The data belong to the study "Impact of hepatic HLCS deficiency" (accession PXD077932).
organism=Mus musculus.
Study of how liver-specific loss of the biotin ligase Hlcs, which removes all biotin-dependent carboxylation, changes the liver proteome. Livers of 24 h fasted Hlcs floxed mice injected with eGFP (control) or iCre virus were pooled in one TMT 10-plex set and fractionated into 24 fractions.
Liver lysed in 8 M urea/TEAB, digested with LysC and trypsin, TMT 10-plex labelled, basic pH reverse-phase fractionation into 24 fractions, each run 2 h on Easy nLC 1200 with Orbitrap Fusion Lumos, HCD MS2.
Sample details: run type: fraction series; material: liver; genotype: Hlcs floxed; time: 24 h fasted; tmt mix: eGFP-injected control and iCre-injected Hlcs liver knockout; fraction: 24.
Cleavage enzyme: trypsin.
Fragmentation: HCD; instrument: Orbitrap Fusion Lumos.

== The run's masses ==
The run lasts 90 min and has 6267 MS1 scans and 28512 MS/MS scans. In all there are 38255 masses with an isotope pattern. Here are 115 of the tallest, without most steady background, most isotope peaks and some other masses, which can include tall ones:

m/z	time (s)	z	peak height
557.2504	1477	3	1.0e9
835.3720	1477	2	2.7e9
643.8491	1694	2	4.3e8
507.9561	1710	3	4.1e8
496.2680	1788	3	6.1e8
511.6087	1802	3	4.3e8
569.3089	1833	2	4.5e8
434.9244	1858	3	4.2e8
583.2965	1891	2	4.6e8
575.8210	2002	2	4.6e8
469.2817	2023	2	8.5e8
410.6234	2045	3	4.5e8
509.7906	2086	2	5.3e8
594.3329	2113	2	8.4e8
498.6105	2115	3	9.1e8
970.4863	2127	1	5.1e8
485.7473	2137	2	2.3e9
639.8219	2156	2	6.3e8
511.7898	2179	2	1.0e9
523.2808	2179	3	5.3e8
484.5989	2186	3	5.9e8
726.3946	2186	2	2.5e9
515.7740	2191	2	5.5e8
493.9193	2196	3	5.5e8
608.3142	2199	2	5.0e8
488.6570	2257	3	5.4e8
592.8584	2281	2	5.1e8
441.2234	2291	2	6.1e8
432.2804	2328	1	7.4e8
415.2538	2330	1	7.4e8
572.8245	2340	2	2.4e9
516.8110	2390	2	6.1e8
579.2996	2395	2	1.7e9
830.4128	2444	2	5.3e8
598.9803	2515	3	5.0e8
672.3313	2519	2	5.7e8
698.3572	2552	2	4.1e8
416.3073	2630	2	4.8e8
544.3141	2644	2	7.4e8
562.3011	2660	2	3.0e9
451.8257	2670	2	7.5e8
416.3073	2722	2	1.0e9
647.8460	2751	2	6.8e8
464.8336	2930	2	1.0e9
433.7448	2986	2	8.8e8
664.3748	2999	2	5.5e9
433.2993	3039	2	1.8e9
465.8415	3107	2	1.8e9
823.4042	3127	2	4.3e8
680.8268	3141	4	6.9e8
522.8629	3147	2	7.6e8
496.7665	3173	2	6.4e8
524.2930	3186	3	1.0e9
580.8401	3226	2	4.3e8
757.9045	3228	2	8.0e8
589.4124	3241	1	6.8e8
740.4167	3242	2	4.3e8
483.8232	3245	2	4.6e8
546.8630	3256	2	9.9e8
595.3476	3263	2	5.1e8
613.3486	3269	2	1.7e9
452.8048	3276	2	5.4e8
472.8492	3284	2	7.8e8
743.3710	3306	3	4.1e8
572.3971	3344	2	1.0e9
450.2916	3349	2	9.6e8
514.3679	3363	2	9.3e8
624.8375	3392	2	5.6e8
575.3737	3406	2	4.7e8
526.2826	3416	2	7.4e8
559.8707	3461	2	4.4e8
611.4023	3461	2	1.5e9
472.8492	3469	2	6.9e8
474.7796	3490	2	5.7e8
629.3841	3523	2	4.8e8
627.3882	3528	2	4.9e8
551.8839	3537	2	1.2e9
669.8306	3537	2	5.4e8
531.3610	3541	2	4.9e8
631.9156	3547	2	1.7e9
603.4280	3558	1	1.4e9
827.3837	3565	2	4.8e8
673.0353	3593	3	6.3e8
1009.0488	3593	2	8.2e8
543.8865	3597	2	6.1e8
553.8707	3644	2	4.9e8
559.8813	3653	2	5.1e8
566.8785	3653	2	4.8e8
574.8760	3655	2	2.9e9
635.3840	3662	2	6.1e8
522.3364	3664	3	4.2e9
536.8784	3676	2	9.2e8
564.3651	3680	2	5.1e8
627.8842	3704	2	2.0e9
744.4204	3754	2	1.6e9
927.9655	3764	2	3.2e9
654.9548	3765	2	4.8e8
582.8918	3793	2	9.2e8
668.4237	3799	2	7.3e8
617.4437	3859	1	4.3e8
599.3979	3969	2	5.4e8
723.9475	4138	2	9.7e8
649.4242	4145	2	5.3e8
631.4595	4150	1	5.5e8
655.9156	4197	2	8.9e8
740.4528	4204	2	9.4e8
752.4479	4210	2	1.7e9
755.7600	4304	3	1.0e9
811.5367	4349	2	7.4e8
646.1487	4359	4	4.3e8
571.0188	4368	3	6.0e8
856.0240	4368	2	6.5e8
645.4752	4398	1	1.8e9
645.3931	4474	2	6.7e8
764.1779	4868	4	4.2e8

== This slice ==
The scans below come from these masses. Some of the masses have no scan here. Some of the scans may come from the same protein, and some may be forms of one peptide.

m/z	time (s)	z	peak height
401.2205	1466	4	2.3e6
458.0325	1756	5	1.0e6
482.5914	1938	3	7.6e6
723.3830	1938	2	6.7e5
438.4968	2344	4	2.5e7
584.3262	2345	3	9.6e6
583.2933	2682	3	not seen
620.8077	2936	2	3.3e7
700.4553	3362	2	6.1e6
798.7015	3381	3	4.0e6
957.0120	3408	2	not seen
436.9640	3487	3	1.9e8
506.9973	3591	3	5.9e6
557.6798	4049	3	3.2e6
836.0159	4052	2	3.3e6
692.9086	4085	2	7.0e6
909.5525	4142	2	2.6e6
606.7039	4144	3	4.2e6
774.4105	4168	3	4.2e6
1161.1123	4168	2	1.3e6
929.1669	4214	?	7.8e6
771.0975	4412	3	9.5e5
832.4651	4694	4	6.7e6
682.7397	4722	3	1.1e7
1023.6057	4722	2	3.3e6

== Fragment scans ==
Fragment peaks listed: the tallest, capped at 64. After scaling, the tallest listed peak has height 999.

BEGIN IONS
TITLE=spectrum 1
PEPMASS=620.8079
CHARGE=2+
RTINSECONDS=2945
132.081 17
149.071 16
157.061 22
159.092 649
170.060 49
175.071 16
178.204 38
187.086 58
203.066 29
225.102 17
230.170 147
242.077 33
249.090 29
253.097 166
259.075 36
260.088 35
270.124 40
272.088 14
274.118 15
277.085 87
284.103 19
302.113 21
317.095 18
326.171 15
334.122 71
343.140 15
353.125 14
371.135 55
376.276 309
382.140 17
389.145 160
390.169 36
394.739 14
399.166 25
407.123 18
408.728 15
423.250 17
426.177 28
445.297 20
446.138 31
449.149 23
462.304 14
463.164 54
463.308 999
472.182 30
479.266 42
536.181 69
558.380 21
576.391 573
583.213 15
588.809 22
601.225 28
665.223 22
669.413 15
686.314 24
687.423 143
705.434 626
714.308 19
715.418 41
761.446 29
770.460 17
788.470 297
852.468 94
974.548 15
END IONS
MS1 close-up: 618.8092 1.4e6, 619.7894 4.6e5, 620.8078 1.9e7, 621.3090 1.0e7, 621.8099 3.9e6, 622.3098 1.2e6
Annotation: y1 +K[+229.1629] = 376.276 | y2 +S = 463.308 | y3 +L = 576.391 | y4 +E = 705.434 | y5 +M[+15.9949] = 852.468 | b2 +SD = 203.066 | b3 +W = 389.145 | b4 +M[+15.9949] = 536.181 | b5 +E = 665.223 | y2-H2O = 445.297 | y3-H2O = 558.380 | y4-H2O = 687.423 | y5-CH4SO = 788.470 | y6-CH4SO = 974.548 | b3-H2O = 371.135 | b4-CH4SO = 472.182 | b5-CH4SO = 601.225 | b6-CH4SO = 714.308 | a2 = 175.071 | parent-CH4SO++ = 588.809 | internal M[+15.9949]E-CO = 249.090 | internal M[+15.9949]E-H2O = 259.075 | internal DW-CO = 274.118 | internal M[+15.9949]E = 277.085 | internal DW = 302.113 | internal WM[+15.9949] = 334.122 | internal M[+15.9949]EL = 390.169 | internal DWM[+15.9949] = 449.149 | internal WM[+15.9949]E = 463.164 | immonium W = 159.092 | whole tag = 230.170
Hits:
1. SDWM[+15.9949]ELSK[+229.1629] - 99%

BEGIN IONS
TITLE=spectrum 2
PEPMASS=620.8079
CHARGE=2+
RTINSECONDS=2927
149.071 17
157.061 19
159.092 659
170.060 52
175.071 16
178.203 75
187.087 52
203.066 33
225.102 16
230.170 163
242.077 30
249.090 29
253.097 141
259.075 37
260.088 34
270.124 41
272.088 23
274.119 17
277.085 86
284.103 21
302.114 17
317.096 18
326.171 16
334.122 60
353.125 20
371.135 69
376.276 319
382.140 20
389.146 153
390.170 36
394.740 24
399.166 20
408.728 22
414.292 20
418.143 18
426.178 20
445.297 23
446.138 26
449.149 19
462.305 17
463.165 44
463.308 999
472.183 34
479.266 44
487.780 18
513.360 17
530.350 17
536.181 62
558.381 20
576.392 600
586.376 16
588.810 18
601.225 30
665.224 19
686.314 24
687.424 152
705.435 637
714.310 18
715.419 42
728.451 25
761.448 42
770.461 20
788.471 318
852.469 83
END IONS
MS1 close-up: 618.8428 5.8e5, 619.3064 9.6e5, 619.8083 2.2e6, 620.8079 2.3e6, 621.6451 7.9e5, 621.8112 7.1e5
The same precursor as scan 1 and at about the same time. Shared peaks include scan 1's b3, b4, b5, y1, y2, y3, y4 and y5.
Annotation: y1 +K[+229.1629] = 376.276 | y2 +S = 463.308 | y3 +L = 576.392 | y4 +E = 705.435 | y5 +M[+15.9949] = 852.469 | b2 +SD = 203.066 | b3 +W = 389.146 | b4 +M[+15.9949] = 536.181 | b5 +E = 665.224 | y2-H2O = 445.297 | y3-H2O = 558.381 | y4-H2O = 687.424 | y5-CH4SO = 788.471 | b3-H2O = 371.135 | b4-CH4SO = 472.183 | b5-CH4SO = 601.225 | b6-CH4SO = 714.310 | a2 = 175.071 | parent-CH4SO++ = 588.810 | internal M[+15.9949]E-CO = 249.090 | internal M[+15.9949]E-H2O = 259.075 | internal DW-CO = 274.119 | internal M[+15.9949]E = 277.085 | internal DW = 302.114 | internal WM[+15.9949] = 334.122 | internal M[+15.9949]EL = 390.170 | internal DWM[+15.9949] = 449.149 | internal WM[+15.9949]E = 463.165 | immonium W = 159.092 | whole tag = 230.170
Hits:
1. SDWM[+15.9949]ELSK[+229.1629] - 99%

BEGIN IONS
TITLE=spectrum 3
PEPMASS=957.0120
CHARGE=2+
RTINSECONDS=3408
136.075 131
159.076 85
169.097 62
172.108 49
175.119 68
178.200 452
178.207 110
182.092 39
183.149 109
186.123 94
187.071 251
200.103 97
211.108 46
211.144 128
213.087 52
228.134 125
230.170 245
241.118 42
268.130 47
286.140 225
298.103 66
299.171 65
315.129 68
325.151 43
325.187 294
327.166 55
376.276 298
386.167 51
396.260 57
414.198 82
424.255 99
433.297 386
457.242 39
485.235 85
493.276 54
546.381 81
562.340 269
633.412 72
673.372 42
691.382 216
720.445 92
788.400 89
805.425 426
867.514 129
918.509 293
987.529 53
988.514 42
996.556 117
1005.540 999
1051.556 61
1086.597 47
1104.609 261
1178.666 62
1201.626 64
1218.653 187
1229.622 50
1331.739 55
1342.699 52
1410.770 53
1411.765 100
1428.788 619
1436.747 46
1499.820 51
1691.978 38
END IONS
Annotation: y1 +K[+229.1629] = 376.276 | y2 +G = 433.297 | y3 +E = 562.340 | y4 +E = 691.382 | y5 +N = 805.425 | y6 +L = 918.509 | y7 +S = 1005.540 | y8 +V = 1104.609 | y9 +N = 1218.653 | y10 +L = 1331.739 | y11 +P = 1428.788 | y12 +A = 1499.820 | b2 +DA = 187.071 | b3 +V = 286.140 | b4 +Q = 414.198 | b5 +A = 485.235 | y4-H2O = 673.372 | y5-NH3 = 788.400 | y7-H2O = 987.529 | y7-NH3 = 988.514 | y8-H2O = 1086.597 | y9-NH3 = 1201.626 | y11-H2O = 1410.770 | y11-NH3 = 1411.765 | b3-H2O = 268.130 | a2 = 159.076 | a5 = 457.242 | internal AP = 169.097 | internal QA-CO = 172.108 | internal PL-CO = 183.149 | internal QA = 200.103 | internal PL = 211.144 | internal VQ = 228.134 | internal AVQ = 299.171 | internal PLN = 325.187 | internal PLNV = 424.255 | whole tag = 230.170
Hits:
1. DAVQAPLNVSLNEEGK[+229.1629] - 99%

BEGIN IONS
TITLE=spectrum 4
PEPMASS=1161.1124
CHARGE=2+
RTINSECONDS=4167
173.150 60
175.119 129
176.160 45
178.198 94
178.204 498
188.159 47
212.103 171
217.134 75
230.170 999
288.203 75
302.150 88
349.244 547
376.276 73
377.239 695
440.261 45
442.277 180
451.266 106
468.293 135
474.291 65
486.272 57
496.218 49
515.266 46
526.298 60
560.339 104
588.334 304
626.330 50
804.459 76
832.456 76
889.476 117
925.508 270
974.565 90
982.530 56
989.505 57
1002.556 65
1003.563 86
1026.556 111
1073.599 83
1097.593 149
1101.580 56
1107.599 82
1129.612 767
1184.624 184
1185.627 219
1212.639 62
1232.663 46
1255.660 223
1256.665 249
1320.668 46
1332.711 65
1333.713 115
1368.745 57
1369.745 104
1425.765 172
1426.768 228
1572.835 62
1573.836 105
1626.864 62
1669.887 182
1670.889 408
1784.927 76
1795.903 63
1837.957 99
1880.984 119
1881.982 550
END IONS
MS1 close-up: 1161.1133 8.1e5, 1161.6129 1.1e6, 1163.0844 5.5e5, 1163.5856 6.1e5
Annotation: y1 +R = 175.119 | y2 +I = 288.203 | y9 = 989.505 | b1 +[+229.1629]-F = 377.239 | b2 +P = 474.291 | b3 +N = 588.334 | b5 +PF = 832.456 | b6 +G = 889.476 | b7 +L = 1002.556 | b8 +A = 1073.599 | b11 +SAT = 1332.711 | y4-CH4SO = 468.293 | y4-NH3 = 515.266 | y9-CH4SO = 925.508 | y10-CH4SO = 1026.556 | y11-CH4SO = 1097.593 | y12-CH4SO = 1184.624 | y13-CH4SO = 1255.660 | y14-CH4SO = 1368.745 | y15-CH4SO = 1425.765 | y16-CH4SO = 1572.835 | y17-CH4SO = 1669.887 | y19-CH4SO = 1880.984 | a1 = 349.244 | a3 = 560.339 | a5 = 804.459 | a7 = 974.565 | internal PFG = 302.150 | internal PFGLA = 486.272 | internal PNPFGL = 626.330 | whole tag = 230.170 | y12-CH4SO M+1 = 1185.627 | y13-CH4SO M+1 = 1256.665 | y15-CH4SO M+1 = 1426.768 | y16-CH4SO M+1 = 1573.836
Hits:
1. [+229.1629]-FPNPFGLASATPATSTPM[+15.9949]IR - 99%

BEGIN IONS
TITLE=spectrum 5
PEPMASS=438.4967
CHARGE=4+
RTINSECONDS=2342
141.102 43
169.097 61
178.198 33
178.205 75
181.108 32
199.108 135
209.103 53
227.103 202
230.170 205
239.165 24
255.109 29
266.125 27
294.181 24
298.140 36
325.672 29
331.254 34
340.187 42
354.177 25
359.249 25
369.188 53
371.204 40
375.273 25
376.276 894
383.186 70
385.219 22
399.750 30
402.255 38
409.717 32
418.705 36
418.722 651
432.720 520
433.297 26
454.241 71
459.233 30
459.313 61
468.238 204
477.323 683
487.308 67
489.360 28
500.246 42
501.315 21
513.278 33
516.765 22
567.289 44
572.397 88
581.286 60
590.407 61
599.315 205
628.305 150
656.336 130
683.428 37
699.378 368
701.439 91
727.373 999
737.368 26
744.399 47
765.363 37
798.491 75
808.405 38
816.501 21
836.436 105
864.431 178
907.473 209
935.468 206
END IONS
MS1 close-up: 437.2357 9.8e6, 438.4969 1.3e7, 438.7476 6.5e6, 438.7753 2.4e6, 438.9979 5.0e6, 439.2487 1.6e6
Annotation: y1 +K[+229.1629] = 376.276 | y2 +T = 477.323 | y2++ = 239.165 | y3 +L = 590.407 | y5 +PE = 816.501 | b3 +VDR = 371.204 | b5 +LD = 599.315 | b6 +G = 656.336 | b7 +A = 727.373 | b8 +H = 864.431 | b8++ = 432.720 | b9 +A = 935.468 | b9++ = 468.238 | b10++ +P = 516.765 | b11++ +E = 581.286 | b13+++ +LT = 459.233 | y1-NH3 = 359.249 | y2-H2O = 459.313 | y3-H2O = 572.397 | y4-H2O = 701.439 | y5-H2O = 798.491 | y5-H2O++ = 399.750 | b3-NH3 = 354.177 | a7 = 699.378 | a8 = 836.436 | a9 = 907.473 | internal AP-CO = 141.102 | internal AP = 169.097 | internal AH-CO = 181.108 | internal PE-CO = 199.108 | internal AH = 209.103 | internal PE = 227.103 | internal GAH = 266.125 | internal APE = 298.140 | internal PEL = 340.187 | internal DRL = 385.219 | internal DRLD = 500.246 | whole tag = 230.170
Hits:
1. VDRLDGAHAPELTK[+229.1629] - 99%

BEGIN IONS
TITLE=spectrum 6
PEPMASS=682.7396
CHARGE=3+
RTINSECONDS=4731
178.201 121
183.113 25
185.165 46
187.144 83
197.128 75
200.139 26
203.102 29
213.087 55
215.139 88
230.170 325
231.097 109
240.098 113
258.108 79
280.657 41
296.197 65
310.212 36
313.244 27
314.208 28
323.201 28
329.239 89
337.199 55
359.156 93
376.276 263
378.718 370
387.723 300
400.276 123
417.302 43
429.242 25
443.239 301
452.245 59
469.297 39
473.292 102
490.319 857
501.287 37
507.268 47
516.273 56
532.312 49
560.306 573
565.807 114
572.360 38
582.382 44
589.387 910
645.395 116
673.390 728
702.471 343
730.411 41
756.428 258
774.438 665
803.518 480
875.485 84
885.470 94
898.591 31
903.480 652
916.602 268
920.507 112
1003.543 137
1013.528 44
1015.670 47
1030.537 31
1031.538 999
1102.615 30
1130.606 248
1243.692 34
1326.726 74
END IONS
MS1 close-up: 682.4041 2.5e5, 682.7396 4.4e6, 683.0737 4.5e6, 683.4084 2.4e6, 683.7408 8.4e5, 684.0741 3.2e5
Annotation: y1 +K[+229.1629] = 376.276 | y2 +N = 490.319 | y3 +V = 589.387 | y4 +L = 702.471 | y5 +T = 803.518 | y6 +L = 916.602 | y7 +V = 1015.670 | b1 +[+229.1629]-V = 329.239 | b2 +A = 400.276 | b3 +C[+57.0215] = 560.306 | b4 +I = 673.390 | b5 +T = 774.438 | b6 +E = 903.480 | b7 +Q = 1031.538 | b8 +V = 1130.606 | b9 +L = 1243.692 | y2-NH3 = 473.292 | y6-H2O = 898.591 | b5-H2O = 756.428 | b6-H2O = 885.470 | b7-H2O = 1013.528 | b10-H2O = 1326.726 | a3 = 532.312 | a4 = 645.395 | a6 = 875.485 | a7 = 1003.543 | a8 = 1102.615 | internal IT-CO = 187.144 | internal IT-H2O = 197.128 | internal TE-CO = 203.102 | internal TE-H2O = 213.087 | internal IT = 215.139 | internal TE = 231.097 | internal EQ-H2O = 240.098 | internal EQ = 258.108 | internal VLT-H2O = 296.197 | internal VLT = 314.208 | internal TEQ = 359.156 | whole tag = 230.170
Hits:
1. [+229.1629]-VAC[+57.0215]ITEQVLTLVNK[+229.1629] - 99%

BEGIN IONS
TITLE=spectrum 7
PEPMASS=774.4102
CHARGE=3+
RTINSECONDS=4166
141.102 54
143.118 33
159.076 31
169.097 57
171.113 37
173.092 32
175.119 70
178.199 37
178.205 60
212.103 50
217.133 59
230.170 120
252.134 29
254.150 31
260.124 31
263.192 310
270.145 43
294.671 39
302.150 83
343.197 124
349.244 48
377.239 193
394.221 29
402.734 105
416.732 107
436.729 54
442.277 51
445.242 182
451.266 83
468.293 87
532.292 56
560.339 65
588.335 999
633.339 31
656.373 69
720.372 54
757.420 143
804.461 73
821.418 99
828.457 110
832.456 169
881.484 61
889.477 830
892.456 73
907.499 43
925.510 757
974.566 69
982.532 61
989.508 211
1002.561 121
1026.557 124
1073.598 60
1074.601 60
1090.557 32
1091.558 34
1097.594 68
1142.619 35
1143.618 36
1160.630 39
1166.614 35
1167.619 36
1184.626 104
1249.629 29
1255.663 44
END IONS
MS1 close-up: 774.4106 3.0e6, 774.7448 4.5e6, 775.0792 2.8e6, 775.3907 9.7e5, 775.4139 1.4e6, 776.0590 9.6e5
The same neutral mass as scan 4, in a different charge state and at about the same time. The peaks in common include scan 4's b1, b3, b5, b6, b7, b8, y1 and y9.
Annotation: y1 +R = 175.119 | y4 +PM[+15.9949]I = 532.292 | y5 +T = 633.339 | y6 +S = 720.372 | y7 +T = 821.418 | y8 +A = 892.456 | y9 +P = 989.508 | y10 +T = 1090.557 | b1 +[+229.1629]-F = 377.239 | b3 +PN = 588.335 | b5 +PF = 832.456 | b6 +G = 889.477 | b7 +L = 1002.561 | b8 +A = 1073.598 | b9 +S = 1160.630 | y4-CH4SO = 468.293 | y6-CH4SO = 656.373 | y7-CH4SO = 757.420 | y8-CH4SO = 828.457 | y9-CH4SO = 925.510 | y10-CH4SO = 1026.557 | y11-CH4SO = 1097.594 | y12-CH4SO = 1184.626 | y13-CH4SO = 1255.663 | b9-H2O = 1142.619 | a1 = 349.244 | a3 = 560.339 | a5 = 804.461 | a7 = 974.566 | internal PA-CO = 141.102 | internal GL-CO = 143.118 | internal AS = 159.076 | internal PA = 169.097 | internal GL = 171.113 | internal AT = 173.092 | internal PN = 212.103 | internal ATP-H2O = 252.134 | internal SAT = 260.124 | internal ATP = 270.145 | internal PFG = 302.150 | internal LASA = 343.197 | whole tag = 230.170 | b8 M+1 = 1074.601 | y10 M+1 = 1091.558 | b9-H2O M+1 = 1143.618
Hits:
1. [+229.1629]-FPNPFGLASATPATSTPM[+15.9949]IR - 99%

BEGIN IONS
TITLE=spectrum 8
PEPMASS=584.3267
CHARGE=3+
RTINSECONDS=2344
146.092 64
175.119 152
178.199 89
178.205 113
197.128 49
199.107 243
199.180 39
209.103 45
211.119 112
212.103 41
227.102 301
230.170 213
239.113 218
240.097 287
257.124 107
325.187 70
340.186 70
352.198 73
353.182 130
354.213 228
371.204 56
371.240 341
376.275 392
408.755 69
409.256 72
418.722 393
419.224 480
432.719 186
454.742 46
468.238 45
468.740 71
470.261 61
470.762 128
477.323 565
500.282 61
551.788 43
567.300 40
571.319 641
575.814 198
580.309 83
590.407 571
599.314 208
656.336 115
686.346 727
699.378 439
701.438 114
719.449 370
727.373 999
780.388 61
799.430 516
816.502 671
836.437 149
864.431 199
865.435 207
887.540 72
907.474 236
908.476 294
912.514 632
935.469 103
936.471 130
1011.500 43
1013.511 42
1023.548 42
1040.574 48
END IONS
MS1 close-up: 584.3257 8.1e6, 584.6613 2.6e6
The same neutral mass as scan 5, in a different charge state and at about the same time. Recurring here: scan 5's b8, b8++, b9, b9++, y1, y2, y3 and y5.
Annotation: y1 +K[+229.1629] = 376.275 | y2 +T = 477.323 | y3 +L = 590.407 | y4 +E = 719.449 | y5 +P = 816.502 | y5++ = 408.755 | y6 +A = 887.540 | b3 +VDR = 371.204 | b5 +LD = 599.314 | b6 +G = 656.336 | b7 +A = 727.373 | b8 +H = 864.431 | b8++ = 432.719 | b9 +A = 935.469 | b9++ = 468.238 | y4-H2O = 701.438 | a5 = 571.319 | a7 = 699.378 | a8 = 836.437 | a9 = 907.474 | internal PEL = 340.186 | whole tag = 230.170 | y5++ M+1 = 409.256 | b8 M+1 = 865.435
Hits:
1. VDRLDGAHAPELTK[+229.1629] - 99%

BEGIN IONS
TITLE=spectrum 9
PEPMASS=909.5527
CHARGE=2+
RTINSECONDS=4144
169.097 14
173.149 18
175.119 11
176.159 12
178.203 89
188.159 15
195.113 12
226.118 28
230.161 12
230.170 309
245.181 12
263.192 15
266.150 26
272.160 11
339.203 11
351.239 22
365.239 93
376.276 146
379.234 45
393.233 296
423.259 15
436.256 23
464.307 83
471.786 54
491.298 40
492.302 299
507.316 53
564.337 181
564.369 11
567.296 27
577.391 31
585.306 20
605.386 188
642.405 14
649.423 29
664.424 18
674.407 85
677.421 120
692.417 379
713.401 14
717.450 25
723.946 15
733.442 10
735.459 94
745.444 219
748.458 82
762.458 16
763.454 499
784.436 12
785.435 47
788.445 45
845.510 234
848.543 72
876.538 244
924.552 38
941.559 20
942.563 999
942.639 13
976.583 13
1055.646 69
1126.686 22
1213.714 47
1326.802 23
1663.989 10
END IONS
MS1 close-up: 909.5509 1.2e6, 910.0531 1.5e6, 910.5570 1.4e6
Annotation: y1 +K[+229.1629] = 376.276 | y2 +M = 507.316 | y3 +G = 564.337 | y4 +L = 677.421 | y5 +A = 748.458 | y6 +P = 845.510 | y6++ = 423.259 | y7 +P = 942.563 | y7++ = 471.786 | y8 +I = 1055.646 | y9 +A = 1126.686 | y10 +S = 1213.714 | y11 +I = 1326.802 | b1 +[+229.1629]-Y = 393.233 | b2 +V = 492.302 | b3 +I = 605.386 | b4 +S = 692.417 | b5 +A = 763.454 | b6 +I = 876.538 | b4-H2O = 674.407 | b5-H2O = 745.444 | a1 = 365.239 | a2 = 464.307 | a3 = 577.391 | a4 = 664.424 | a5 = 735.459 | a6 = 848.543 | internal PA = 169.097 | internal PP = 195.113 | internal PPA = 266.150 | internal ISA = 272.160 | internal PALG = 339.203 | internal AIPP = 379.234 | internal PPALG = 436.256 | internal PPALGM = 567.296 | whole tag = 230.170
Hits:
1. [+229.1629]-YVISAIPPALGMK[+229.1629] - 99%

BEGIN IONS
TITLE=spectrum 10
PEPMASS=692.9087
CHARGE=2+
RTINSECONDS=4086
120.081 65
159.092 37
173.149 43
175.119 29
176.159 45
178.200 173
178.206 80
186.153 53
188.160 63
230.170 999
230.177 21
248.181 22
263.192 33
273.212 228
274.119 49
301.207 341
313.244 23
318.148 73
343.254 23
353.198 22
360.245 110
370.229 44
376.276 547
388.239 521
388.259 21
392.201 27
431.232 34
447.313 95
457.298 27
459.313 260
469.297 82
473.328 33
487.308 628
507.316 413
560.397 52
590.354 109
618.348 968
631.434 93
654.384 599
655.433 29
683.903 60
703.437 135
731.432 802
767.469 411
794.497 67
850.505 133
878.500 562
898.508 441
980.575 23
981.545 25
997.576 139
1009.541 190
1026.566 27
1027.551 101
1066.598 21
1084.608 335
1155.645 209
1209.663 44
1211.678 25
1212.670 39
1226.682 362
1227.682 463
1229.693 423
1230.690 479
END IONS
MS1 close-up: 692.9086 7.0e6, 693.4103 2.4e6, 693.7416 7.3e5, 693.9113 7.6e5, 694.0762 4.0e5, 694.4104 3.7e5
Annotation: y1 +K[+229.1629] = 376.276 | y2 +M = 507.316 | y3 +F = 654.384 | y4 +L = 767.469 | y5 +M = 898.508 | y6 +V = 997.576 | y7 +S = 1084.608 | b1 +[+229.1629]-A = 301.207 | b2 +S = 388.239 | b3 +V = 487.308 | b4 +M = 618.348 | b5 +L = 731.432 | b6 +F = 878.500 | b7 +M = 1009.541 | y7-H2O = 1066.598 | b2-H2O = 370.229 | b3-H2O = 469.297 | a1 = 273.212 | a2 = 360.245 | a3 = 459.313 | a4 = 590.354 | a5 = 703.437 | a6 = 850.505 | a7 = 981.545 | parent-H2O++ = 683.903 | internal SVM = 318.148 | internal MLF = 392.201 | internal SVML = 431.232 | immonium F = 120.081 | whole tag = 230.170
Hits:
1. [+229.1629]-ASVMLFMK[+229.1629] - 99%

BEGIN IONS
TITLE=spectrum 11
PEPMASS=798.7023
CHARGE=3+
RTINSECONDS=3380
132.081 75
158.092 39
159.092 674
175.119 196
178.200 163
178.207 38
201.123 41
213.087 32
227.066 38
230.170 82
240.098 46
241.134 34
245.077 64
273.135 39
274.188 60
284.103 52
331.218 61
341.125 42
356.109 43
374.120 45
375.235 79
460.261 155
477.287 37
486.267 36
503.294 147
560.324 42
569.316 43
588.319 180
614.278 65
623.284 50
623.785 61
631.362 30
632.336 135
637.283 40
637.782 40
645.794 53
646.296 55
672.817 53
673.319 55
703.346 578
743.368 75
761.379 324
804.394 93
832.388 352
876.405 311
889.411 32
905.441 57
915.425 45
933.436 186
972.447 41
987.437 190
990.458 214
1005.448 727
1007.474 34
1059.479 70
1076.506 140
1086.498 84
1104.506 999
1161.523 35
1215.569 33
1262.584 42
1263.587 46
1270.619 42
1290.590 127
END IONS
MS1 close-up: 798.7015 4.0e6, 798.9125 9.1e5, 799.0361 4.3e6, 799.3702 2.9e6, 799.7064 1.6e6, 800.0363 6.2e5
Annotation: y1 +R = 175.119 | y2 +V = 274.188 | y3 +T = 375.235 | y4 +Q = 503.294 | y5 +E = 632.336 | y6 +E = 761.379 | y7 +D = 876.405 | y8 +E = 1005.448 | b1 +[+229.1629]-T = 331.218 | b2 +E = 460.261 | b3 +Q = 588.319 | b4 +D = 703.346 | b5 +E = 832.388 | b6 +T = 933.436 | b7 +G = 990.458 | b8 +N = 1104.506 | b9 +W = 1290.590 | y1-NH3 = 158.092 | y4-NH3 = 486.267 | y6-H2O = 743.368 | y8-H2O = 987.437 | y10-NH3++ = 637.283 | b6-H2O = 915.425 | b7-H2O = 972.447 | b8-H2O = 1086.498 | a3 = 560.324 | a5 = 804.394 | a6 = 905.441 | a8 = 1076.506 | a9 = 1262.584 | internal TV = 201.123 | internal DE-H2O = 227.066 | internal DE = 245.077 | internal EDE-H2O = 356.109 | internal EDE = 374.120 | immonium W = 159.092 | whole tag = 230.170 | y10-NH3++ M+1 = 637.782 | a9 M+1 = 1263.587
Hits:
1. [+229.1629]-TEQDETGNWVEDEEQTVR - 99%

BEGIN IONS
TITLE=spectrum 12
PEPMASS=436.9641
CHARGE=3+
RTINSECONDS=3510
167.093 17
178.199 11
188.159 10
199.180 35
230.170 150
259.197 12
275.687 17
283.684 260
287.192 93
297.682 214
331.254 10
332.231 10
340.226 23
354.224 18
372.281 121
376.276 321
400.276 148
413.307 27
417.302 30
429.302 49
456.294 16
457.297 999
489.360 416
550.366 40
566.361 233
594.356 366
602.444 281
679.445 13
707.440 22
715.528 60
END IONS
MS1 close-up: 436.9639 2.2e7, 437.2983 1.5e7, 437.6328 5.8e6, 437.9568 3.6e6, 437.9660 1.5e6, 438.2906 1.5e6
Annotation: y1 +K[+229.1629] = 376.276 | y2 +L = 489.360 | y3 +L = 602.444 | y4 +L = 715.528 | b1 +[+229.1629]-G = 287.192 | b2 +I = 400.276 | b3 +G = 457.297 | b4 +H = 594.356 | b4++ = 297.682 | b5 +L = 707.440 | b5++ = 354.224 | a1 = 259.197 | a2 = 372.281 | a3 = 429.302 | a4 = 566.361 | a5 = 679.445 | whole tag = 230.170
Hits:
1. [+229.1629]-GIGHLLLK[+229.1629] - 99%

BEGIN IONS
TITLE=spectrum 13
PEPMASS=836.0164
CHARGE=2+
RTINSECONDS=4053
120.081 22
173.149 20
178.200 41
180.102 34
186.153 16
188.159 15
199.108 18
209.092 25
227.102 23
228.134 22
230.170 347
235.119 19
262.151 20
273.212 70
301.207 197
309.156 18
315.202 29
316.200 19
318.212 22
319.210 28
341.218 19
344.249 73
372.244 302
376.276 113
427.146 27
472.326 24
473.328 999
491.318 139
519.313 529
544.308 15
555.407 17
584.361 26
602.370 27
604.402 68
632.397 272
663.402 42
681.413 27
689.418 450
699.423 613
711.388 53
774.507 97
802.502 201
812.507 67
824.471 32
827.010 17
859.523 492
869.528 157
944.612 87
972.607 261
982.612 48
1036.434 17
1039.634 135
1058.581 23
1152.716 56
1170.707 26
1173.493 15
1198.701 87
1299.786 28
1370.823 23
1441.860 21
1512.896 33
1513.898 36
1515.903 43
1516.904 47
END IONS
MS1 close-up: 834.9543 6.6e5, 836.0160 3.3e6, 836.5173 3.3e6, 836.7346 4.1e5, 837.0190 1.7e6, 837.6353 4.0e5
Annotation: y1 +K[+229.1629] = 376.276 | y2 +P = 473.328 | y3 +E = 602.370 | y4 +P = 699.423 | y5 +L = 812.507 | y6 +G = 869.528 | y7 +I = 982.612 | y8 +G = 1039.634 | y9 +I = 1152.716 | y10 +F = 1299.786 | y11 +A = 1370.823 | b1 +[+229.1629]-A = 301.207 | b2 +A = 372.244 | b3 +F = 519.313 | b4 +I = 632.397 | b5 +G = 689.418 | b6 +I = 802.502 | b7 +G = 859.523 | b8 +L = 972.607 | b10 +PE = 1198.701 | y3-H2O = 584.361 | y4-H2O = 681.413 | a1 = 273.212 | a2 = 344.249 | a3 = 491.318 | a4 = 604.402 | a6 = 774.507 | a8 = 944.612 | a10 = 1170.707 | parent-H2O++ = 827.010 | internal PE-CO = 199.108 | internal PE-H2O = 209.092 | internal PE = 227.102 | internal GIG = 228.134 | internal IGIG = 341.218 | immonium F = 120.081 | whole tag = 230.170
Hits:
1. [+229.1629]-AAFIGIGLPEPK[+229.1629] - 99%

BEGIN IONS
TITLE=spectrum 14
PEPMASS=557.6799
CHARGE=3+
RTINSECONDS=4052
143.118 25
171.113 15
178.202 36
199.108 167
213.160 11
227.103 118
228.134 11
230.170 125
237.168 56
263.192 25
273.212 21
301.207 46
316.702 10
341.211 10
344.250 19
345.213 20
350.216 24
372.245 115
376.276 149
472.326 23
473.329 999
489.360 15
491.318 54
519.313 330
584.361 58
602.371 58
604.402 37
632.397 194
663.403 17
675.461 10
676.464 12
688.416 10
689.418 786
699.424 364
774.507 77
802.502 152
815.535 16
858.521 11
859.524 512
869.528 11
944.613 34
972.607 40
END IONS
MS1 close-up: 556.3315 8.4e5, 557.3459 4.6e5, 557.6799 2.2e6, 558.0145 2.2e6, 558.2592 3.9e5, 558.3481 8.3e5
The same neutral mass as scan 13, at another charge and at about the same time. The peaks in common include that scan's b6, b7, b8, y1, y2, y3, y4 and y6.
Annotation: y1 +K[+229.1629] = 376.276 | y2 +P = 473.329 | y2++ = 237.168 | y3 +E = 602.371 | y4 +P = 699.424 | y4++ = 350.216 | y6 +GL = 869.528 | b1 +[+229.1629]-A = 301.207 | b2 +A = 372.245 | b3 +F = 519.313 | b4 +I = 632.397 | b5 +G = 689.418 | b6 +I = 802.502 | b7 +G = 859.524 | b8 +L = 972.607 | y3-H2O = 584.361 | y4-H2O++ = 341.211 | a1 = 273.212 | a2 = 344.250 | a3 = 491.318 | a4 = 604.402 | a6 = 774.507 | a8 = 944.613 | internal IG-CO = 143.118 | internal IG = 171.113 | internal PE-CO = 199.108 | internal PE = 227.103 | internal GIG = 228.134 | whole tag = 230.170
Hits:
1. [+229.1629]-AAFIGIGLPEPK[+229.1629] - 99%

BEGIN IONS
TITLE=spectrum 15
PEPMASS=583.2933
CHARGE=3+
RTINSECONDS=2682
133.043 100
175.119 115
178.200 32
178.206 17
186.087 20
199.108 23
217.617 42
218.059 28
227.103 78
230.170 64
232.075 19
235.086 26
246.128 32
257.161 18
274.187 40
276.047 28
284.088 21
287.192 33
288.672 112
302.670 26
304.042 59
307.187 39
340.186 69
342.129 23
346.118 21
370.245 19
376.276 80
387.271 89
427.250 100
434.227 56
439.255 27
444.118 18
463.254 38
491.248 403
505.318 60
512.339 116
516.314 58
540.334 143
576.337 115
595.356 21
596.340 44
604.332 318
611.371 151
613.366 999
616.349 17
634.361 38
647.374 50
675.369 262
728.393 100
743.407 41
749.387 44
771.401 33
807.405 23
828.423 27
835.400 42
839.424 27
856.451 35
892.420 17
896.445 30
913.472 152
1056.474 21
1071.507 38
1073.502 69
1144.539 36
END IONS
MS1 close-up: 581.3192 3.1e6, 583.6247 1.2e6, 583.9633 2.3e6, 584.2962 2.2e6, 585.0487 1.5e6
Annotation: y1 +R = 175.119 | y2 +V = 274.187 | y3 +L = 387.271 | y4 +E = 516.314 | y5 +P = 613.366 | y5++ = 307.187 | y6 +D = 728.393 | y7 +Q = 856.451 | y8 +G = 913.472 | y9 +C[+57.0215] = 1073.502 | y10 +A = 1144.539 | b1 +[+229.1629]-G = 287.192 | b2 +M[+15.9949] = 434.227 | b3 +G = 491.248 | b4 +L = 604.332 | b5 +A = 675.369 | b6 +C[+57.0215] = 835.400 | b7 +G = 892.420 | y2-NH3 = 257.161 | y3-NH3 = 370.245 | y5-H2O = 595.356 | y5-NH3 = 596.340 | y7-NH3 = 839.424 | y8-NH3 = 896.445 | y9-NH3 = 1056.474 | b3-CH4SO = 427.250 | b4-CH4SO = 540.334 | b5-CH4SO = 611.371 | b6-CH4SO = 771.401 | b7-CH4SO = 828.423 | b9-CH4SO = 1071.507 | a3 = 463.254 | a4 = 576.337 | a5 = 647.374 | a6 = 807.405 | internal GQ = 186.087 | internal PE-CO = 199.108 | internal C[+57.0215]G = 218.059 | internal PE = 227.103 | internal AC[+57.0215] = 232.075 | internal PEL = 340.186 | internal DPE = 342.129 | internal C[+57.0215]GQ = 346.118 | internal PELV = 439.255 | immonium C(cam) = 133.043 | whole tag = 230.170
Hits:
1. [+229.1629]-GM[+15.9949]GLAC[+57.0215]GQDPELVR - 99%

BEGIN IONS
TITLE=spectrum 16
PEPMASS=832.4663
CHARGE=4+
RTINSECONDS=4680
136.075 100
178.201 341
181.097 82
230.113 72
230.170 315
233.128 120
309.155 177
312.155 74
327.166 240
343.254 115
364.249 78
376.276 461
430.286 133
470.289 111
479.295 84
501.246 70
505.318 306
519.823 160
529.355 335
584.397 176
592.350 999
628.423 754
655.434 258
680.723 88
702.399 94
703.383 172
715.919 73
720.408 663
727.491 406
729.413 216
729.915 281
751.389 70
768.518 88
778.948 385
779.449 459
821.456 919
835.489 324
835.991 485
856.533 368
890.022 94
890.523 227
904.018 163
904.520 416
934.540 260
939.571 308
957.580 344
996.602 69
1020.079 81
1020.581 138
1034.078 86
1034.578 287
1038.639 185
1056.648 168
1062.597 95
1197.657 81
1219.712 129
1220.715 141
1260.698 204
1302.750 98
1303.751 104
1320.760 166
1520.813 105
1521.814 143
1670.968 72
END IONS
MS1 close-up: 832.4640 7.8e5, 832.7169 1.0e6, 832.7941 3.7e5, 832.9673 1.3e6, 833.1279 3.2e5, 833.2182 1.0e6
Annotation: y1 +K[+229.1629] = 376.276 | y2 +E = 505.318 | y3 +S = 592.350 | y4 +Q = 720.408 | y5 +T = 821.456 | y6 +I = 934.540 | y7 +Q = 1062.597 | y9 +PT = 1260.698 | y11 +PY = 1520.813 | y16+++ = 703.383 | b1 +[+229.1629]-I = 343.254 | b2 +S = 430.286 | b3 +V = 529.355 | b4 +V = 628.423 | b5 +V = 727.491 | b6 +E = 856.533 | b7 +T = 957.580 | b8 +V = 1056.648 | b9 +Y = 1219.712 | b10 +T = 1320.760 | b11++ +H = 729.413 | b12++ +V = 778.948 | b13++ +L = 835.489 | b14++ +H = 904.018 | b16++ +PY = 1034.078 | y4-H2O = 702.399 | b7-H2O = 939.571 | b8-H2O = 1038.639 | b10-H2O = 1302.750 | internal TQ = 230.113 | internal PTQ-H2O = 309.155 | internal PTQ = 327.166 | internal VYTH = 501.246 | immonium Y = 136.075 | whole tag = 230.170 | b11++ M+1 = 729.915 | b12++ M+1 = 779.449 | b13++ M+1 = 835.991 | b9 M+1 = 1220.715 | b10-H2O M+1 = 1303.751 | y11 M+1 = 1521.814
Hits:
1. [+229.1629]-ISVVVETVYTHVLHPYPTQITQSEK[+229.1629] - 99%

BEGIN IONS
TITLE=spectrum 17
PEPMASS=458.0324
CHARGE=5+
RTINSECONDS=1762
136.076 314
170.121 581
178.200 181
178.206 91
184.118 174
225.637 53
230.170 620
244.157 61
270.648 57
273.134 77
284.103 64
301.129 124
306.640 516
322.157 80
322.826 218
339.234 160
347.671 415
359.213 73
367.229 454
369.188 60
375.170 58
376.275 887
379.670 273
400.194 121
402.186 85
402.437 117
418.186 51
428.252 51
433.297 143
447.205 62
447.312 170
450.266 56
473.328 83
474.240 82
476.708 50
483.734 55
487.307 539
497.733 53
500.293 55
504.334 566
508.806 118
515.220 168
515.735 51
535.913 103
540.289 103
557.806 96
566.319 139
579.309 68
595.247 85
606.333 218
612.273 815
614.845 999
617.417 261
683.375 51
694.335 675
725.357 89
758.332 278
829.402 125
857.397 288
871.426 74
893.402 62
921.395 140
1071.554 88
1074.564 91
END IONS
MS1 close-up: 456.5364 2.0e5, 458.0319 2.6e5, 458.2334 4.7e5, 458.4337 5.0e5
Annotation: y1 +K[+229.1629] = 376.275 | y2 +Q = 504.334 | y3 +I = 617.417 | y6++ +RQD = 508.806 | y7++ +D = 566.319 | y8++ +P = 614.845 | y9++ +H = 683.375 | b1 +[+229.1629]-H = 367.229 | b1++ = 184.118 | b3++ +M[+15.9949]E = 322.157 | b4 +D = 758.332 | b4++ = 379.670 | b5 +Y = 921.395 | y2-NH3 = 487.307 | y2-NH3++ = 244.157 | y6-NH3++ = 500.293 | y7-NH3++ = 557.806 | y8-NH3++ = 606.333 | b2-CH4SO = 450.266 | b3-CH4SO = 579.309 | b4-CH4SO = 694.335 | b5-CH4SO = 857.397 | a1 = 339.234 | a5 = 893.402 | internal YH-CO = 273.134 | internal YH = 301.129 | internal PDR = 369.188 | internal DRQ = 400.194 | internal DRQD = 515.220 | internal PDRQD = 612.273 | internal PDRQDI = 725.357 | immonium Y = 136.076 | whole tag = 230.170
Hits:
1. [+229.1629]-HM[+15.9949]EDYHPDRQDIQK[+229.1629] - 99%

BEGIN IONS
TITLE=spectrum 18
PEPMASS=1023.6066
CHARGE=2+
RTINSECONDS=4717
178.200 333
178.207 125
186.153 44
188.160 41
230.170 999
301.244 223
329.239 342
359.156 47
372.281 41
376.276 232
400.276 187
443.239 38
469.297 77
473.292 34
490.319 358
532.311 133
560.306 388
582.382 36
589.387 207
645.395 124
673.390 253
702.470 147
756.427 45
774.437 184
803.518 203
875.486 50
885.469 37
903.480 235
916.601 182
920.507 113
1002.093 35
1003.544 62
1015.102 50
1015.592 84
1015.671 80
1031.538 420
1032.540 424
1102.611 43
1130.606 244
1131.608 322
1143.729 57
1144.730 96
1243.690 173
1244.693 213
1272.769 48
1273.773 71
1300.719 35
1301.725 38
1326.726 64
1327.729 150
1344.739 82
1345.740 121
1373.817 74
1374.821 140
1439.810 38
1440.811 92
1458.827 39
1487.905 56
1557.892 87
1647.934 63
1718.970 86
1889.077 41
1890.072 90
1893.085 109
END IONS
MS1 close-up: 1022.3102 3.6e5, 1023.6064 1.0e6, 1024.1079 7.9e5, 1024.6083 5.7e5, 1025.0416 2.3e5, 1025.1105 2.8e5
Same neutral mass as scan 6, in a different charge state and at about the same time. Recurring here: scan 6's b9, y1, y2, y3, y4, y5, y6 and y7.
Annotation: y1 +K[+229.1629] = 376.276 | y2 +N = 490.319 | y3 +V = 589.387 | y4 +L = 702.470 | y5 +T = 803.518 | y6 +L = 916.601 | y7 +V = 1015.671 | y8 +Q = 1143.729 | y9 +E = 1272.769 | y10 +T = 1373.817 | b1 +[+229.1629]-V = 329.239 | b2 +A = 400.276 | b3 +C[+57.0215] = 560.306 | b4 +I = 673.390 | b5 +T = 774.437 | b6 +E = 903.480 | b7 +Q = 1031.538 | b8 +V = 1130.606 | b9 +L = 1243.690 | b10 +T = 1344.739 | y2-NH3 = 473.292 | b5-H2O = 756.427 | b6-H2O = 885.469 | b10-H2O = 1326.726 | b11-H2O = 1439.810 | a1 = 301.244 | a2 = 372.281 | a3 = 532.311 | a4 = 645.395 | a6 = 875.486 | a7 = 1003.544 | a8 = 1102.611 | internal TEQ = 359.156 | whole tag = 230.170 | b7 M+1 = 1032.540 | b8 M+1 = 1131.608 | b9 M+1 = 1244.693 | y9 M+1 = 1273.773 | b10 M+1 = 1345.740
Hits:
1. [+229.1629]-VAC[+57.0215]ITEQVLTLVNK[+229.1629] - 99%

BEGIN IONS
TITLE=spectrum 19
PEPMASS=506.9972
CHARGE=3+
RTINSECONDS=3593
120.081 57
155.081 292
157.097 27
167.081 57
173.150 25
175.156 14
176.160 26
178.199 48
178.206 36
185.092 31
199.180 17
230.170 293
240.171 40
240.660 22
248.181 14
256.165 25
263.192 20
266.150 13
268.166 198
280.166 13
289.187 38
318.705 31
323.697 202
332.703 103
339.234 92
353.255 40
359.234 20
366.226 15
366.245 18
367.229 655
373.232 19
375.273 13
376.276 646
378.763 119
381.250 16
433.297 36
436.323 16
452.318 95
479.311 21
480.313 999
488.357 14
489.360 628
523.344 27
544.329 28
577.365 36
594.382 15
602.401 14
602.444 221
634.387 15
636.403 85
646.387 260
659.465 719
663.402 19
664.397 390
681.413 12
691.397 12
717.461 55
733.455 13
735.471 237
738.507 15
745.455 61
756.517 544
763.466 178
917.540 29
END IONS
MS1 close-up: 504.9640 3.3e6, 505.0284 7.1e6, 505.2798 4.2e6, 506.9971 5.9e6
Annotation: y1 +K[+229.1629] = 376.276 | y2 +L = 489.360 | y3 +L = 602.444 | y4 +G = 659.465 | y5 +P = 756.517 | y5++ = 378.763 | b1 +[+229.1629]-H = 367.229 | b2 +L = 480.313 | b2++ = 240.660 | b3 +P = 577.365 | b3++ = 289.187 | b4 +S = 664.397 | b4++ = 332.703 | b5 +V = 763.466 | b7 +PG = 917.540 | b4-H2O = 646.387 | b4-H2O++ = 323.697 | b5-H2O = 745.455 | b5-H2O++ = 373.232 | a1 = 339.234 | a2 = 452.318 | a4 = 636.403 | a5 = 735.471 | internal PG = 155.081 | internal PS-CO = 157.097 | internal PS-H2O = 167.081 | internal PS = 185.092 | internal PGL = 268.166 | internal PGLL = 381.250 | whole tag = 230.170
Hits:
1. [+229.1629]-HLPSVPGLLK[+229.1629] - 99%

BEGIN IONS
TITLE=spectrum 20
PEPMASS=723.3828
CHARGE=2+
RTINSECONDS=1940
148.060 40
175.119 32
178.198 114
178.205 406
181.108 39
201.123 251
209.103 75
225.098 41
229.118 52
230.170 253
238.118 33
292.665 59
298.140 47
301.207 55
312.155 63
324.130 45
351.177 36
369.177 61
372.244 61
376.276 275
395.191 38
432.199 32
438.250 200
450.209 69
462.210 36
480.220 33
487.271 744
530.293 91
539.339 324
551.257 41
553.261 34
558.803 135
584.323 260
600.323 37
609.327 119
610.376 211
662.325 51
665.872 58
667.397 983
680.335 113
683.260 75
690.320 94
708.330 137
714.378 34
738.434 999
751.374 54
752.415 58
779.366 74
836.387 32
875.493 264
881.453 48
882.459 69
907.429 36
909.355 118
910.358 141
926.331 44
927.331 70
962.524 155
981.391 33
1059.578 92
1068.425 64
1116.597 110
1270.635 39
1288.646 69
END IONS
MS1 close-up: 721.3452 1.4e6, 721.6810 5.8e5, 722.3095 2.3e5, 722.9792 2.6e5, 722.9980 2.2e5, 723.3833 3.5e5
Annotation: y1 +K[+229.1629] = 376.276 | y2 +Y = 539.339 | y3 +A = 610.376 | y4 +G = 667.397 | y5 +A = 738.434 | y6 +H = 875.493 | y6++ = 438.250 | y7 +S = 962.524 | y8 +P = 1059.578 | y8++ = 530.293 | y9 +G = 1116.597 | y9++ = 558.803 | y10++ +T = 609.327 | y11++ +L = 665.872 | b2 +DL = 229.118 | b7 = 708.330 | b8 +A = 779.366 | b9 +G = 836.387 | b10 +A = 907.429 | y10-H2O++ = 600.323 | b3-H2O = 312.155 | b4-H2O = 369.177 | b6-H2O = 553.261 | b7-H2O = 690.320 | a2 = 201.123 | a7 = 680.335 | a8 = 751.374 | parent-H2O++ = 714.378 | internal HA-CO = 181.108 | internal HA = 209.103 | internal SH = 225.098 | internal PSHAG = 450.209 | whole tag = 230.170
Hits:
1. DLTGPSHAGAYK[+229.1629] - 99%

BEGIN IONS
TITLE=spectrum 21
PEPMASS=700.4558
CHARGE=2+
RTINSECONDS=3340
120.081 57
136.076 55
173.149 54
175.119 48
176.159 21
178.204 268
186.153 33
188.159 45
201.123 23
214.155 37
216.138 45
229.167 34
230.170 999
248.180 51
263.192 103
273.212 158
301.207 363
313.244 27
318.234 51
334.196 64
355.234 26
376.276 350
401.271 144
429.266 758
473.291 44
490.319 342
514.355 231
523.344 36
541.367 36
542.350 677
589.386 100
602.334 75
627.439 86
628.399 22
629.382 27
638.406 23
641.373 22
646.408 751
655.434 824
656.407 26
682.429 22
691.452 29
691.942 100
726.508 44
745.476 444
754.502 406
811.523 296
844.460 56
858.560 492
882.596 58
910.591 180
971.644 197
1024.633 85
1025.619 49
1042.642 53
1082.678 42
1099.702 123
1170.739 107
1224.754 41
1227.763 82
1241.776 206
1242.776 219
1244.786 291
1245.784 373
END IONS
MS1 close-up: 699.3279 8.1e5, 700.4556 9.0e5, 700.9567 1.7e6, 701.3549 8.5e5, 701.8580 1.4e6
Annotation: y1 +K[+229.1629] = 376.276 | y2 +N = 490.319 | y3 +V = 589.386 | y4 +G = 646.408 | y5 +V = 745.476 | y6 +L = 858.560 | y7 +I = 971.644 | y8 +Q = 1099.702 | b1 +[+229.1629]-A = 301.207 | b2 +Q = 429.266 | b3 +I = 542.350 | b4 +L = 655.434 | b5 +V = 754.502 | b6 +G = 811.523 | b7 +V = 910.591 | b8 +N = 1024.633 | y2-NH3 = 473.291 | y4-H2O = 628.399 | y4-NH3 = 629.382 | y8-NH3 = 1082.678 | b4-NH3 = 638.406 | a1 = 273.212 | a2 = 401.271 | a3 = 514.355 | a4 = 627.439 | a5 = 726.508 | a7 = 882.596 | parent-H2O++ = 691.452 | parent-NH3++ = 691.942 | internal QIL = 355.234 | whole tag = 230.170
Hits:
1. [+229.1629]-AQILVGVNK[+229.1629] - 99%

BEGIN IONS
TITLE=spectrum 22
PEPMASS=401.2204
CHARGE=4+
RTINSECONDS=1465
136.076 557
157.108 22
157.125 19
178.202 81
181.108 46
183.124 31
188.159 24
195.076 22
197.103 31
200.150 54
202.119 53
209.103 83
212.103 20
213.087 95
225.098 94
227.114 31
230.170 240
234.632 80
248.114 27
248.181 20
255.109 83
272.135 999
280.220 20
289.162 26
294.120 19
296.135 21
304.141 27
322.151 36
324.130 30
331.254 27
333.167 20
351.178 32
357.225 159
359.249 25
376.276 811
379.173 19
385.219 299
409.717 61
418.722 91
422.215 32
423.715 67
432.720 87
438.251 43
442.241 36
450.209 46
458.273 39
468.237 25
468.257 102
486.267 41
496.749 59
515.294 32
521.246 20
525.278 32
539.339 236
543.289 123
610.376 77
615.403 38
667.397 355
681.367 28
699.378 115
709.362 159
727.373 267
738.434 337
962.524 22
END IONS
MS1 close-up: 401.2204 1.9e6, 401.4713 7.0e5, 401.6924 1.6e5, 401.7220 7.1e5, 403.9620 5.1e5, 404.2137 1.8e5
Relative to scan 20, this peptide measures about 156.10 Da heavier. Recurring here: that scan's y1, y2, y3, y4, y5, y6++ and y7. Shifted by that mass: scan 20's b2 to 385.219 (b3 here).
Annotation: y1 +K[+229.1629] = 376.276 | y2 +Y = 539.339 | y3 +A = 610.376 | y4 +G = 667.397 | y5 +A = 738.434 | y6++ +H = 438.251 | y7 +S = 962.524 | b2 +RD = 272.135 | b3 +L = 385.219 | b4 +T = 486.267 | b5 +G = 543.289 | b7 +PS = 727.373 | b8++ +H = 432.720 | b9++ +A = 468.237 | b10++ +G = 496.749 | y1-NH3 = 359.249 | b2-NH3 = 255.109 | b4-H2O = 468.257 | b4-H2O++ = 234.632 | b5-H2O = 525.278 | b7-H2O = 709.362 | b8-H2O++ = 423.715 | a3 = 357.225 | a4 = 458.273 | a5 = 515.294 | a7 = 699.378 | internal HA-CO = 181.108 | internal SH-CO = 197.103 | internal HA = 209.103 | internal SH = 225.098 | internal SHA = 296.135 | internal PSH-H2O = 304.141 | internal PSH = 322.151 | internal GPSH = 379.173 | internal PSHAG = 450.209 | internal PSHAGA = 521.246 | immonium Y = 136.076 | whole tag = 230.170
Hits:
1. RDLTGPSHAGAYK[+229.1629] - 99%

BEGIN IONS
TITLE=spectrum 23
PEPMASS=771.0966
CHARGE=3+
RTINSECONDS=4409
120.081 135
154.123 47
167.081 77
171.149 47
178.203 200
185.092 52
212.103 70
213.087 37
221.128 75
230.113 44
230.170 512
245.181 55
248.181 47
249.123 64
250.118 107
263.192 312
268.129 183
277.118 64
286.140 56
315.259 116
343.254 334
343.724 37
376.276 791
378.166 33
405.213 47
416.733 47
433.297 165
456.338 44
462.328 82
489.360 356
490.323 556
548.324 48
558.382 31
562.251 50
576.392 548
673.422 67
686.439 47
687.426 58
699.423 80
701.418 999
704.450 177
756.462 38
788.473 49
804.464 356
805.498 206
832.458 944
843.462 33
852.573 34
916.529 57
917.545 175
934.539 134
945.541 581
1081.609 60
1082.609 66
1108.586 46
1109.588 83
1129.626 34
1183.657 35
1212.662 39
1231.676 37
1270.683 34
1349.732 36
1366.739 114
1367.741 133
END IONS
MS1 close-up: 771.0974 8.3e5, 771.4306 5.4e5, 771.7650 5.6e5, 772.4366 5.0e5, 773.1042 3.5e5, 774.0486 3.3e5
Annotation: y1 +K[+229.1629] = 376.276 | y2 +I = 489.360 | y2++ = 245.181 | y3 +S = 576.392 | y4 +Q = 704.450 | y5 +T = 805.498 | y6 +E = 934.539 | y7 +F = 1081.609 | y10 +PST = 1366.739 | b1 +[+229.1629]-L = 343.254 | b2 +F = 490.323 | b4 +PN = 701.418 | b5 +M = 832.458 | b6 +L = 945.541 | b8 +PS = 1129.626 | y3-H2O = 558.382 | y4-H2O = 686.439 | y4-NH3 = 687.426 | y4-H2O++ = 343.724 | y5-NH3 = 788.473 | y6-H2O = 916.529 | b9-H2O = 1212.662 | a1 = 315.259 | a2 = 462.328 | a4 = 673.422 | a5 = 804.464 | a6 = 917.545 | internal PS-H2O = 167.081 | internal PS = 185.092 | internal PN = 212.103 | internal TF-CO = 221.128 | internal TQ = 230.113 | internal TF = 249.123 | internal PST-H2O = 268.129 | internal FE = 277.118 | internal PST = 286.140 | internal TFE = 378.166 | internal PSTFE = 562.251 | immonium F = 120.081 | whole tag = 230.170 | y7 M+1 = 1082.609 | y10 M+1 = 1367.741
Hits:
1. [+229.1629]-LFPNMLPSTFETQSIK[+229.1629] - 99%

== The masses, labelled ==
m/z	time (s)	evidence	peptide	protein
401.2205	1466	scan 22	RDLTGPSHAGAYK[+229.1629]	Dglucy
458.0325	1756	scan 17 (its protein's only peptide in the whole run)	[+229.1629]-HM[+15.9949]EDYHPDRQDIQK[+229.1629]	Arhgef7 (rests on one peptide)
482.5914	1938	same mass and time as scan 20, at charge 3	DLTGPSHAGAYK[+229.1629]	Dglucy
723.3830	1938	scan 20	DLTGPSHAGAYK[+229.1629]	Dglucy
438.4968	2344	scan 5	VDRLDGAHAPELTK[+229.1629]	Glrx3
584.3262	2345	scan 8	VDRLDGAHAPELTK[+229.1629]	Glrx3
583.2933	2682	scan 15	[+229.1629]-GM[+15.9949]GLAC[+57.0215]GQDPELVR	Dpyd
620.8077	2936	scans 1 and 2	SDWM[+15.9949]ELSK[+229.1629]	Dpyd
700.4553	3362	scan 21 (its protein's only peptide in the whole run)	[+229.1629]-AQILVGVNK[+229.1629]	Bche (rests on one peptide)
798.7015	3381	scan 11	[+229.1629]-TEQDETGNWVEDEEQTVR	Dpyd
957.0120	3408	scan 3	DAVQAPLNVSLNEEGK[+229.1629]	Tpr
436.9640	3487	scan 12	[+229.1629]-GIGHLLLK[+229.1629]	Dglucy
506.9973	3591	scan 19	[+229.1629]-HLPSVPGLLK[+229.1629]	Maob
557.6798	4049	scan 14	[+229.1629]-AAFIGIGLPEPK[+229.1629]	Dpyd
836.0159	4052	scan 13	[+229.1629]-AAFIGIGLPEPK[+229.1629]	Dpyd
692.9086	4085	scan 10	[+229.1629]-ASVMLFMK[+229.1629]	Glrx3
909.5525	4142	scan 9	[+229.1629]-YVISAIPPALGMK[+229.1629]	Maob
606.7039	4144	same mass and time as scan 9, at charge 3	[+229.1629]-YVISAIPPALGMK[+229.1629]	Maob
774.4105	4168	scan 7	[+229.1629]-FPNPFGLASATPATSTPM[+15.9949]IR	Dpyd
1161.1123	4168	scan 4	[+229.1629]-FPNPFGLASATPATSTPM[+15.9949]IR	Dpyd
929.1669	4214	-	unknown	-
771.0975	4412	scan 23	[+229.1629]-LFPNMLPSTFETQSIK[+229.1629]	Letm1
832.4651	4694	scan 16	[+229.1629]-ISVVVETVYTHVLHPYPTQITQSEK[+229.1629]	Rpn1
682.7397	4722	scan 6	[+229.1629]-VAC[+57.0215]ITEQVLTLVNK[+229.1629]	Rpn1
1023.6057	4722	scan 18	[+229.1629]-VAC[+57.0215]ITEQVLTLVNK[+229.1629]	Rpn1

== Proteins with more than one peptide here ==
- Scans 1, 2, 4, 7, 11, 13, 14 and 15: 5 peptides of Dihydropyrimidine dehydrogenase [NADP(+)] (Dpyd, Q8CHR6). These scans cover residues 278-289, 411-428, 542-561, 648-655 and 679-692 of its 1025 residues.
- Scans 5, 8 and 10: 2 peptides of Glutaredoxin-3 (Glrx3, Q9CQM9). These scans cover residues 99-112 and 248-255 of its 337 residues.
- Scans 6, 16 and 18: 2 peptides of Dolichyl-diphosphooligosaccharide--protein glycosyltransferase subunit 1 (Rpn1, Q91YQ5). These scans cover residues 128-152 and 476-489 of its 608 residues.
- Scans 9 and 19: 2 peptides of Amine oxidase [flavin-containing] B (Maob, Q8BW75). These scans cover residues 259-271 and 485-494 of its 520 residues.
- Scans 12, 20 and 22: 3 peptides of D-glutamate cyclase, mitochondrial (Dglucy, Q8BH86). These scans cover residues 137-149 and 311-318 of its 617 residues.